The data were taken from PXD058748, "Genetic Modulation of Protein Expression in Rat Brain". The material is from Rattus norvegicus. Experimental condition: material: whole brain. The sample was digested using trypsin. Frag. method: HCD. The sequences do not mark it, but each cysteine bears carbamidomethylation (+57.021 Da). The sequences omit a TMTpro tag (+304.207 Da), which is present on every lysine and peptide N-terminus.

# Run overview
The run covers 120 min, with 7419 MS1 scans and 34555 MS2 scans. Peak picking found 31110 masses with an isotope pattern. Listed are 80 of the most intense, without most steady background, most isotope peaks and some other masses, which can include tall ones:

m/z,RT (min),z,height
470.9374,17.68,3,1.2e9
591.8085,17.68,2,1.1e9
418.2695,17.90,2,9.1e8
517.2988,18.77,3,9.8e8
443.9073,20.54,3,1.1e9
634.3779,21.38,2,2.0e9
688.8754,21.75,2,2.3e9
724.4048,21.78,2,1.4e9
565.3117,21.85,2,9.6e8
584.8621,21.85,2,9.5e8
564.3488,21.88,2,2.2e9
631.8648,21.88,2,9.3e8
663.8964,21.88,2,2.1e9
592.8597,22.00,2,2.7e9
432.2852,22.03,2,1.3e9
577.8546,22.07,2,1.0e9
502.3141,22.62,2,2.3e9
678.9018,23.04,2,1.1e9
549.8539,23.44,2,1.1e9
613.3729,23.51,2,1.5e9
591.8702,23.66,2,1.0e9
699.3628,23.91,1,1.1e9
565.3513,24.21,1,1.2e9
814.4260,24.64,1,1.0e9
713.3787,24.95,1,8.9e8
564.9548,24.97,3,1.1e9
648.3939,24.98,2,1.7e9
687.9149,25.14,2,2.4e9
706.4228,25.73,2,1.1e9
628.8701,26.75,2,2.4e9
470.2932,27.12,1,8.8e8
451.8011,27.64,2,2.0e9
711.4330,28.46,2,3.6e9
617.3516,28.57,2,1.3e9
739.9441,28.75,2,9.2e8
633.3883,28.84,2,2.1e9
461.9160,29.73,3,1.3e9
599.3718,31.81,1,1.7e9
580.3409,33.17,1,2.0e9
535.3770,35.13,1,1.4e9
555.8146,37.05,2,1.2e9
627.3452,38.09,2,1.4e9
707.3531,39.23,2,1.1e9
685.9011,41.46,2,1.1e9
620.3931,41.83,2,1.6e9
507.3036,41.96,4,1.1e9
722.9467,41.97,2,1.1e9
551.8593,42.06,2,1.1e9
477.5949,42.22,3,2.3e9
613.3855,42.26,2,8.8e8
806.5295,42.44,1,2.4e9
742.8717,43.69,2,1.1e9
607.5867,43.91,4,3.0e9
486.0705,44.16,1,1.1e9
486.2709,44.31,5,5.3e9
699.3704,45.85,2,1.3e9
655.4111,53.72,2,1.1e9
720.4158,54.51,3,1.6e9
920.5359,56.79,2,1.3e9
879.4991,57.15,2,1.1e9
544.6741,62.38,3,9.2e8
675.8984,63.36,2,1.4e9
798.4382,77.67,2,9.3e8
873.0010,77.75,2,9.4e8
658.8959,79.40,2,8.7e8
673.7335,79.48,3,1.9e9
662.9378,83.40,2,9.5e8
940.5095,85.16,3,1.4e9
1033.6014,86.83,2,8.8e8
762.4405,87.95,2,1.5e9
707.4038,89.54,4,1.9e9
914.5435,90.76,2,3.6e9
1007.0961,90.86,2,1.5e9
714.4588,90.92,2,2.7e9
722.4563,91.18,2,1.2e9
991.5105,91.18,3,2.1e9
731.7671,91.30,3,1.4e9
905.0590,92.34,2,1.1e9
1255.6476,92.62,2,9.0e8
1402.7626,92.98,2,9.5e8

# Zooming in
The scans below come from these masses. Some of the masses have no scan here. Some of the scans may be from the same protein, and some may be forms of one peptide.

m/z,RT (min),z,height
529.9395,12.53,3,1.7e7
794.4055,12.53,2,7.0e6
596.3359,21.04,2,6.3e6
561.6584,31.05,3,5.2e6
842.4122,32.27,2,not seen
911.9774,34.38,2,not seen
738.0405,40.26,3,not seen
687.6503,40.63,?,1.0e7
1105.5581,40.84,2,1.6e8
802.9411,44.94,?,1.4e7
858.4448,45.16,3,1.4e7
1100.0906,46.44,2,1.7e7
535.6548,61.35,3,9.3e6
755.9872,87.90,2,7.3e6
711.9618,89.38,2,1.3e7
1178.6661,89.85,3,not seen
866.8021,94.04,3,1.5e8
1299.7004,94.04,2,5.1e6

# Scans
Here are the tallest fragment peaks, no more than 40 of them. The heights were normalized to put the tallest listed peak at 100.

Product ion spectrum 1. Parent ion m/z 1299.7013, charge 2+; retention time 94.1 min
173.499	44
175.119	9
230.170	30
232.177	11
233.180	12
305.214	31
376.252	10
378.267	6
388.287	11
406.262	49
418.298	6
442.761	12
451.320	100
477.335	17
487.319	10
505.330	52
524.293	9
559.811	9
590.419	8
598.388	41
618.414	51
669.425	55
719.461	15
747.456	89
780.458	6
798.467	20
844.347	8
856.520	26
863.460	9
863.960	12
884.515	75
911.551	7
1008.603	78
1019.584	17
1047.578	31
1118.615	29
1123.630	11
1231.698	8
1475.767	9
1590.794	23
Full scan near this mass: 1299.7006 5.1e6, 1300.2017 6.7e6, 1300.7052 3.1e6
Assigned peaks: y1 451.320, y2 598.388, y3 669.425, y4 798.467, y5 911.551, y6 1008.603, y7 1123.630, b1 406.262, b2 505.330, b3 618.414, b4 747.456, b5 884.515, b6 1047.578, b7 1118.615, b8 1231.698, b10 1475.767, b11 1590.794, y4-H2O 780.458, b2-H2O 487.319, a1 378.267, a2 477.335, a3 590.419, a4 719.461, a5 856.520, a6 1019.584, intact tag 305.214
Top candidate: TVLEHYALEDDPLEAFK - 0.99
Protein: Mitochondrial import inner membrane translocase subunit TIM50 (Timm50, D3ZJX5)

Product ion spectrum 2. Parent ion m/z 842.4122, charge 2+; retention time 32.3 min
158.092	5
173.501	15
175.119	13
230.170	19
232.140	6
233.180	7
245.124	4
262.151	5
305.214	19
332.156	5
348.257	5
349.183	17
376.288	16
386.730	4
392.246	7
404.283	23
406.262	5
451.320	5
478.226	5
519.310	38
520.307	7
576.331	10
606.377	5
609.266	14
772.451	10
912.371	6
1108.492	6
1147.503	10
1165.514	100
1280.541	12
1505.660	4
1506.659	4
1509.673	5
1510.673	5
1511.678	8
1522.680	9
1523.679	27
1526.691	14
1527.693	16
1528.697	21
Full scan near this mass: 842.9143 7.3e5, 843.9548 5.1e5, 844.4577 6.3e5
Assigned peaks: y1 175.119, y2 262.151, y3 349.183, y4 478.226, y5 609.266, y8 912.371, y10 1108.492, y11 1165.514, y12 1280.541, b1 404.283, b2 519.310, b3 576.331, b5 772.451, y1-NH3 158.092, y2-NH3 245.124, y3-NH3 332.156, y11-H2O 1147.503, a1 376.288, intact tag 305.214
Top candidate: VDGPVSSEMESSR - 0.99
Protein: Melanoma inhibitory activity protein 2 (Mia2, A0A8I5ZSK4)

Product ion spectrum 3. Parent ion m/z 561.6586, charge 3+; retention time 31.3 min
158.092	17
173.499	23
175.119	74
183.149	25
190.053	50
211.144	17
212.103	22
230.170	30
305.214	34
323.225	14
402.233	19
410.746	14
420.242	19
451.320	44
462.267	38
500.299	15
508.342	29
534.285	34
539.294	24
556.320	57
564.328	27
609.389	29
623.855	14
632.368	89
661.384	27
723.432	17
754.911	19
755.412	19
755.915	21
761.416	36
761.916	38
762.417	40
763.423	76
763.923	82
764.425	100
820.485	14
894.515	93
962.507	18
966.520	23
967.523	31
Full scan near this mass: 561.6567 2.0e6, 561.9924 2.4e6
Assigned peaks: y1 175.119, y5 556.320, y8 894.515, y11++ 632.368, b1 420.242, b2 534.285, b6++ 500.299, b7++ 564.328, y1-NH3 158.092, y5-NH3 539.294, y11-NH3++ 623.855, intact tag 305.214
Top candidate: DNVRPLQPLGNR - 0.99
Protein: Carbonic anhydrase 4 (Ca4, P48284)

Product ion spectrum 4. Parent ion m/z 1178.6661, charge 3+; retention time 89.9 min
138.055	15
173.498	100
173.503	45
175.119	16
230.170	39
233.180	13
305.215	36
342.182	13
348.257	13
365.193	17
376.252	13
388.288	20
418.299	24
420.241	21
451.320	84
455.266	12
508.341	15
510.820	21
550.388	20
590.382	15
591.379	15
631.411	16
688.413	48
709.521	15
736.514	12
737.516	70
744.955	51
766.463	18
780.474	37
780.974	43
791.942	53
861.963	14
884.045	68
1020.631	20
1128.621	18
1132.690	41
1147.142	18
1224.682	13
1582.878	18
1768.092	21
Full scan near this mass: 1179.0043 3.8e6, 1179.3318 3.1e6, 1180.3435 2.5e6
Assigned peaks: y1 451.320, y2 550.388, y4 766.463, y7 1128.621, y11 1582.878, y11++ 791.942, b1 737.516, b4 1020.631, b4++ 510.820, b7++ 688.413, b8++ 744.955, b9++ 780.474, b16++ 1147.142, y8-NH3 1224.682, a1 709.521, internal PPF 342.182, internal PPFI 455.266, intact tag 305.215, b9++ isotope 780.974
Top candidate: KPADLQNLAPGTHPPFITFNSEVK - 0.90
Protein: Chloride intracellular channel protein (Clic4, G3V8C4)

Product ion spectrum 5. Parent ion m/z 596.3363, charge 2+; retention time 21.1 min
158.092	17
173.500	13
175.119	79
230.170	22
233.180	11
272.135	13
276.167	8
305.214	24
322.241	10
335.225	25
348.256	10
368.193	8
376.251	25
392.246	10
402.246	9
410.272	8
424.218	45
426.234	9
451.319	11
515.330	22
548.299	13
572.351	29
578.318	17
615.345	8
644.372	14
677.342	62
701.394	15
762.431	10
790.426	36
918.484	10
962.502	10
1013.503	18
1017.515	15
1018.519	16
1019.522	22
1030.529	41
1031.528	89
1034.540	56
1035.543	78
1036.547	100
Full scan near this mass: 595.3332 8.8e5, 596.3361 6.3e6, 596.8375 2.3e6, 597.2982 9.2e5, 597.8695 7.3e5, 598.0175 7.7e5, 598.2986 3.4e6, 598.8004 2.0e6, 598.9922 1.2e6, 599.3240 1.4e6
Assigned peaks: y1 175.119, y3 402.246, y4 515.330, y5 572.351, y6 701.394, b4 677.342, b5 790.426, b6 918.484, y1-NH3 158.092, a5 762.431, intact tag 305.214
Top candidate: GEEGIQVR - 0.99
Protein: Thrombospondin type-1 domain-containing protein 7A (Thsd7a, F1MA97)

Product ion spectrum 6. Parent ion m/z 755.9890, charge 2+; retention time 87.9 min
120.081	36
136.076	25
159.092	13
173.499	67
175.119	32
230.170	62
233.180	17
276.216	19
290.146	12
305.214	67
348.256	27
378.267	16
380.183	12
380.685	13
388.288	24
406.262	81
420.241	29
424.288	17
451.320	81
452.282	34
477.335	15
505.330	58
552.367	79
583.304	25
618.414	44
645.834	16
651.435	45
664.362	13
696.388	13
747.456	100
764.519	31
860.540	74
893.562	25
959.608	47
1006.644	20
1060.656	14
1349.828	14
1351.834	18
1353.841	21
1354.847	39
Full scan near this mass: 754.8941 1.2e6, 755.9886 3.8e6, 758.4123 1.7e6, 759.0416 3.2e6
Assigned peaks: y1 451.320, y2 552.367, y3 651.435, y4 764.519, y5 893.562, y6 1006.644, b1 406.262, b2 505.330, b3 618.414, b4 747.456, b5 860.540, b6 959.608, b7 1060.656, a1 378.267, a2 477.335, intact tag 305.214
Top candidate: TVLELVTK - 0.99
Protein: 2 ' -5 ' oligoadenylate synthetase 1F (Oas1f, Q5MYW8)

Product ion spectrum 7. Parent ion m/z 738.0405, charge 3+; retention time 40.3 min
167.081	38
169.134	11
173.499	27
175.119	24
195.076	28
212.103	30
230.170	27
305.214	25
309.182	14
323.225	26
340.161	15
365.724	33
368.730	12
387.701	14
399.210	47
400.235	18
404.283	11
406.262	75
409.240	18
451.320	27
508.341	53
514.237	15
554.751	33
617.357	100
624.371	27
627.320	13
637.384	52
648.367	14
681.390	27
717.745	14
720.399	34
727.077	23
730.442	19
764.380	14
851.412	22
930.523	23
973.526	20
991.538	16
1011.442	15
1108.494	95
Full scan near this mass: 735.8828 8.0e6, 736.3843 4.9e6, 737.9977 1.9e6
Assigned peaks: y1 175.119, y3 399.210, y4 514.237, y5 627.320, y6 764.380, y7 851.412, y8 1011.442, y9 1108.494, y9++ 554.751, b1 406.262, b3 617.357, b4 730.442, b7 991.538, b7-H2O 973.526, internal PN 212.103, intact tag 305.214
Top candidate: TPNLSSSLPCSHLDSHR - 0.99
Protein: Drebrin (Dbn1, Q07266)

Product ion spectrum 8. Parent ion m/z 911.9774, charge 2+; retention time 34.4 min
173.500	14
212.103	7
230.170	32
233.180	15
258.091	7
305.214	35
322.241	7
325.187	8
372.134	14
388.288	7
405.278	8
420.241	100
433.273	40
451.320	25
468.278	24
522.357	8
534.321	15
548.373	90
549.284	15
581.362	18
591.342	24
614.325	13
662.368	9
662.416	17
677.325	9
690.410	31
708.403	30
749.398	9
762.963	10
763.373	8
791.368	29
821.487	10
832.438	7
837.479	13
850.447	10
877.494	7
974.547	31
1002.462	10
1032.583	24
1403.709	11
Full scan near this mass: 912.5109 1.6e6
Assigned peaks: y1 451.320, y2 548.373, y3 708.403, y4 821.487, y6 1032.583, y9 1403.709, b1 420.241, b3 677.325, b4 791.368, b6 1002.462, a4 763.373, internal NP 212.103, internal PC 258.091, internal PNL 325.187, internal PCN 372.134, intact tag 305.214
Top candidate: DPCNPNLCPK - 0.99
Protein: Reversion-inducing-cysteine-rich protein with kazal motifs (Reck, A0A8I5ZRL0)

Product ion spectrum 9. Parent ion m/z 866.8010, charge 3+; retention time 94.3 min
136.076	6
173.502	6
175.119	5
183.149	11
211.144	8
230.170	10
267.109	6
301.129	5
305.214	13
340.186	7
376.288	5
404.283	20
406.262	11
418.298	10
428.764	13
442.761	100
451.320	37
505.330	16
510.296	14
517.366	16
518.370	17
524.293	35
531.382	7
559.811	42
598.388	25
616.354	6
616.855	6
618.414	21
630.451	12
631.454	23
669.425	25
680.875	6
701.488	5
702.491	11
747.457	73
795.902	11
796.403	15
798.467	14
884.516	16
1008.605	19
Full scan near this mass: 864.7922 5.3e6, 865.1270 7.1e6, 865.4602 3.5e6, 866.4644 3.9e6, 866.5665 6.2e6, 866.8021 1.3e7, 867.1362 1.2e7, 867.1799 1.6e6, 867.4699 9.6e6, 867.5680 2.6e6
The same neutral mass as scan 1, in a different charge state and at about the same time. Recurring here: that scan's b3, b4, b5, y1, y2, y3, y4 and y6.
Assigned peaks: y1 451.320, y2 598.388, y3 669.425, y4 798.467, y6 1008.605, b1 406.262, b2 505.330, b3 618.414, b4 747.457, b5 884.516, b5++ 442.761, b6++ 524.293, b7++ 559.811, b8++ 616.354, b9++ 680.875, b11++ 795.902, internal PL-CO 183.149, internal PL 211.144, internal EH 267.109, internal HY 301.129, internal PLE 340.186, immonium Y 136.076, intact tag 305.214, b8++ isotope 616.855, b11++ isotope 796.403
Top candidate: TVLEHYALEDDPLEAFK - 0.99
Protein: Mitochondrial import inner membrane translocase subunit TIM50 (Timm50, D3ZJX5)

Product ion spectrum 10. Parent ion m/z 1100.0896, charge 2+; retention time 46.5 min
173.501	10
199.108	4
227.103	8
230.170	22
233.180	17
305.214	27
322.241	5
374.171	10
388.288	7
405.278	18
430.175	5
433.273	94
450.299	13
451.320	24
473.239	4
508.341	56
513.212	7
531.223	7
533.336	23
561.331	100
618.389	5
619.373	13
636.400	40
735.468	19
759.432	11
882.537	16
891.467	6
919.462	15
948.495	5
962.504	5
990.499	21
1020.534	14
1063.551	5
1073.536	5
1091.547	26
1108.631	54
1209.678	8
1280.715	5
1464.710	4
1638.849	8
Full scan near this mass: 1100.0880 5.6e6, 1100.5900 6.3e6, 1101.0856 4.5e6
Assigned peaks: y1 451.320, y2 508.341, y3 636.400, y4 735.468, y5 882.537, y7 1108.631, y8 1209.678, y9 1280.715, y12 1638.849, b1 433.273, b2 561.331, b4 759.432, b5 919.462, b6 990.499, b7 1091.547, b10 1464.710, y3-H2O 618.389, y3-NH3 619.373, b7-H2O 1073.536, a1 405.278, a2 533.336, a5 891.467, a6 962.504, a7 1063.551, internal PT 199.108, internal PE 227.103, internal PEF 374.171, internal PTCA 430.175, internal PEFV 473.239, internal PTCAT 531.223, intact tag 305.214
Top candidate: QQPTCATPEFVQGK - 0.99
Protein: Leucine rich repeat neuronal 6A, isoform CRA_a (Lingo1, A6J4R0)

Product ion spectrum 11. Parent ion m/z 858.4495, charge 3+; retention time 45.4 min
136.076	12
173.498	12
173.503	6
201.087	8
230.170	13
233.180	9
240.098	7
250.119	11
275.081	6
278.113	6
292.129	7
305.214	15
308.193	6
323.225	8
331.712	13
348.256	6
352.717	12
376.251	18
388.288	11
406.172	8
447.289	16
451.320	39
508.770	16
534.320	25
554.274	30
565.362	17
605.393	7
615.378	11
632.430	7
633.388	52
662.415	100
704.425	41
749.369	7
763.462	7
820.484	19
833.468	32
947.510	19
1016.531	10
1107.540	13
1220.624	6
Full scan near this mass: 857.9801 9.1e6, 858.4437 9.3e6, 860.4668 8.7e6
Assigned peaks: y1 451.320, y2 565.362, y3 662.415, y3++ 331.712, y4 763.462, y5 820.484, b1 376.251, b2 447.289, b3 534.320, b4 633.388, b5 704.425, b6 833.468, b7 947.510, b8 1107.540, b9 1220.624, b4-H2O 615.378, a1 348.256, a4 605.393, internal AE 201.087, internal NY-CO 250.119, internal NC 275.081, internal NY 278.113, internal YQ 292.129, internal NYQ 406.172, immonium Y 136.076, intact tag 305.214
Top candidate: AASVAENCINYQQGTPNK - 0.99
Protein: Latexin (Lxn, Q64361)

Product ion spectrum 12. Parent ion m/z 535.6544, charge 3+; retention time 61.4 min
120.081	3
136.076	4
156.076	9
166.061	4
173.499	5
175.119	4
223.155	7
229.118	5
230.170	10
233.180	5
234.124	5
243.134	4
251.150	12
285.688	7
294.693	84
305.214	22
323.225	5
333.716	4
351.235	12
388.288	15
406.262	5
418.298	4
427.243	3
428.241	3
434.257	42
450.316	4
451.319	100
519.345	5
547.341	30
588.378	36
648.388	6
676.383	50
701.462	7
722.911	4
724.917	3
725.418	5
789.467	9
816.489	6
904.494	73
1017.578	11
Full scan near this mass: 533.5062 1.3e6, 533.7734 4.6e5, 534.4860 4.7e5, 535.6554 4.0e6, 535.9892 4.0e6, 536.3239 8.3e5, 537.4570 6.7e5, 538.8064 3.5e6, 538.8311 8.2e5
Assigned peaks: y1 451.319, y2 588.378, y2++ 294.693, y3 701.462, y3++ 351.235, y4 816.489, b1 434.257, b2 547.341, b3 676.383, b4 789.467, b5 904.494, b6 1017.578, a1 406.262, a2 519.345, a3 648.388, internal LH-CO 223.155, internal LD 229.118, internal IE 243.134, internal LH 251.150, intact tag 305.214
Top candidate: EIELDLHK - 0.99
Protein: Trichoplein keratin filament-binding protein (Tchp, D3ZY42)

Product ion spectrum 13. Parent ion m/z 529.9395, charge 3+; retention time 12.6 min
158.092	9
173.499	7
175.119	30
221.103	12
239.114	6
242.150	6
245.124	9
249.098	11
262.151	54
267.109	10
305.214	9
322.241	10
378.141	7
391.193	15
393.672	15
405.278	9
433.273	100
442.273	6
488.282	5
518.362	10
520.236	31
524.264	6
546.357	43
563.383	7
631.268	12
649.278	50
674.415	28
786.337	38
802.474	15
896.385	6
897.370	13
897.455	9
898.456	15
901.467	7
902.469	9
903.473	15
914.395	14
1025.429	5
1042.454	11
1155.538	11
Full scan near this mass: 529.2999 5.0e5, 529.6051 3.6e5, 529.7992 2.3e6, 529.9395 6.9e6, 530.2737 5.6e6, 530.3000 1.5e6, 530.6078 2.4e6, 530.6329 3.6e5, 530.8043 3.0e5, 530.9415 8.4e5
Assigned peaks: y1 175.119, y2 262.151, y3 391.193, y4 520.236, y5 649.278, y6 786.337, y6++ 393.672, y7 914.395, y8 1042.454, y9 1155.538, b1 433.273, b2 546.357, b3 674.415, b4 802.474, y1-NH3 158.092, y2-NH3 245.124, y5-H2O 631.268, y7-H2O 896.385, y7-NH3 897.370, y8-NH3 1025.429, a1 405.278, a2 518.362, prec-NH3+++ 524.264, internal HE-CO 239.114, internal LQ 242.150, internal HE-H2O 249.098, internal HE 267.109, intact tag 305.214
Top candidate: QLQQHEEESR - 0.99
Protein: Small ribosomal subunit protein mS31 (Mrps31, B0BN56)

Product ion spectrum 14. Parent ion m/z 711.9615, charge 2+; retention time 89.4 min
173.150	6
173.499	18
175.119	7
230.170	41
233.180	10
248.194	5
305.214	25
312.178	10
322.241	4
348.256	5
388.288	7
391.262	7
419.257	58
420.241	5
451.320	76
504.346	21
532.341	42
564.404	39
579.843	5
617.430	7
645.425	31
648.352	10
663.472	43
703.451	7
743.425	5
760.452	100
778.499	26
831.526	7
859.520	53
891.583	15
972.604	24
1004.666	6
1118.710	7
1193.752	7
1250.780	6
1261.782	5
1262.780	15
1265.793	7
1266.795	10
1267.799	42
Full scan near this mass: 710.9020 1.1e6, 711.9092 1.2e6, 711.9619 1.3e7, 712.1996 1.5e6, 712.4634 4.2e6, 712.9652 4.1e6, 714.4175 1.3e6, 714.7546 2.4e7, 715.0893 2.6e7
Assigned peaks: y1 451.320, y2 564.404, y3 663.472, y4 778.499, y5 891.583, y6 1004.666, b1 419.257, b2 532.341, b3 645.425, b4 760.452, b5 859.520, b6 972.604, b4-NH3 743.425, a1 391.262, a2 504.346, a3 617.430, a5 831.526, prec-NH3++ 703.451, intact tag 305.214
Top candidate: NLLDVIK - 0.98
Protein: Small ribosomal subunit protein mS31 (Mrps31, B0BN56)

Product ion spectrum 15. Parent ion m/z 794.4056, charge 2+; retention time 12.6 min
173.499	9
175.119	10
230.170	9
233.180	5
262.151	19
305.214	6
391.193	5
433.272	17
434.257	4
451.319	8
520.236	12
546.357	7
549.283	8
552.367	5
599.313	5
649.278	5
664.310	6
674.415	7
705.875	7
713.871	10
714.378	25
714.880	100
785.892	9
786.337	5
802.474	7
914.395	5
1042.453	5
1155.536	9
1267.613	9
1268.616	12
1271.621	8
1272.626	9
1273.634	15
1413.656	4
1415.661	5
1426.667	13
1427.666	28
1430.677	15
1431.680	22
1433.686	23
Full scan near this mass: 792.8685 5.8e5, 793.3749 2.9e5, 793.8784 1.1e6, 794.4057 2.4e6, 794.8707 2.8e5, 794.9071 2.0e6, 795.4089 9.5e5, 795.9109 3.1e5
The same neutral mass as scan 13, in a different charge state and at about the same time. Recurring here: scan 13's y2, y3, y4, y5, y6, y7, y8 and y9.
Assigned peaks: y1 175.119, y2 262.151, y3 391.193, y4 520.236, y5 649.278, y6 786.337, y7 914.395, y8 1042.453, y9 1155.536, b1 433.272, b2 546.357, b3 674.415, b4 802.474, b7++ 599.313, prec-NH3++ 785.892, intact tag 305.214
Top candidate: QLQQHEEESR - 0.99
Protein: Small ribosomal subunit protein mS31 (Mrps31, B0BN56)

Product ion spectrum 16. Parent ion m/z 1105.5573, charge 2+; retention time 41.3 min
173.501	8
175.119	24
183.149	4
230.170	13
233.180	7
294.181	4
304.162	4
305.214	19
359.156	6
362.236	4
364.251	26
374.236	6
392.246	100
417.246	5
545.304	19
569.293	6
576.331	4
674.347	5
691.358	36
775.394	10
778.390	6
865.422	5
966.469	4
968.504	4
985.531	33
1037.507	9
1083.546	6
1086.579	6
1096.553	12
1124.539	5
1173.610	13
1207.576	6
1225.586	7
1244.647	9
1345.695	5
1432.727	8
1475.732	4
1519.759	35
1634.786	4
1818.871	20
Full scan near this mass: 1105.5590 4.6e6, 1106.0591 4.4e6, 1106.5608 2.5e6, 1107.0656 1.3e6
Assigned peaks: y1 175.119, y2 304.162, y3 417.246, y4 545.304, y5 674.347, y6 775.394, y8 985.531, y9 1086.579, y10 1173.610, y11 1244.647, y12 1345.695, y13 1432.727, y14 1519.759, y15 1634.786, y17 1818.871, b1 392.246, b3 576.331, b4 691.358, b5 778.390, b6 865.422, b7 966.469, b8 1037.507, b9 1124.539, b10 1225.586, y8-NH3 968.504, b10-H2O 1207.576, a1 364.251, prec-H2O++ 1096.553, internal TEQ 359.156, internal PITEQ 569.293, intact tag 305.214
Top candidate: SPSDSSTASTPITEQIER - 0.99
Protein: Drebrin (Dbn1, Q07266)

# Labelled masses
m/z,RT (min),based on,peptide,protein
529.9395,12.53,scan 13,QLQQHEEESR,Mrps31
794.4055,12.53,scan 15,QLQQHEEESR,Mrps31
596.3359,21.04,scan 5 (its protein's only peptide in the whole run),GEEGIQVR,Thsd7a (rests on one peptide)
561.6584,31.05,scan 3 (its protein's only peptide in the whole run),DNVRPLQPLGNR,Ca4 (rests on one peptide)
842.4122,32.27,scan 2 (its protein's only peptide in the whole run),VDGPVSSEMESSR,Mia2 (rests on one peptide)
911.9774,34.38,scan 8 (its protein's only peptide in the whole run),DPCNPNLCPK,Reck (rests on one peptide)
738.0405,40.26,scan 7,TPNLSSSLPCSHLDSHR,Dbn1
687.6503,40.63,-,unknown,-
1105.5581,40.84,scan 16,SPSDSSTASTPITEQIER,Dbn1
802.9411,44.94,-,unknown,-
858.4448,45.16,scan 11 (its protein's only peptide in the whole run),AASVAENCINYQQGTPNK,Lxn (rests on one peptide)
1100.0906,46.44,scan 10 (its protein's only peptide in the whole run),QQPTCATPEFVQGK,Lingo1 (rests on one peptide)
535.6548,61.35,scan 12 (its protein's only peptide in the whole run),EIELDLHK,Tchp (rests on one peptide)
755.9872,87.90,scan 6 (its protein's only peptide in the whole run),TVLELVTK,Oas1f (rests on one peptide)
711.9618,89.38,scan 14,NLLDVIK,Mrps31
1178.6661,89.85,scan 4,KPADLQNLAPGTHPPFITFNSEVK,Clic4
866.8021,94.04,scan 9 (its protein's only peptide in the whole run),TVLEHYALEDDPLEAFK,Timm50 (rests on one peptide)
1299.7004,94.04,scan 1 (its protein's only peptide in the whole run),TVLEHYALEDDPLEAFK,Timm50 (rests on one peptide)

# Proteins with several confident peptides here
- Scans 7 and 16: 2 peptides of Drebrin (Dbn1, Q07266). These scans cover residues 356-372 and 383-400 of its 707 residues.
- Scans 13, 14 and 15: 2 peptides of Small ribosomal subunit protein mS31 (Mrps31, B0BN56). These scans cover residues 89-95 and 171-180 of its 387 residues.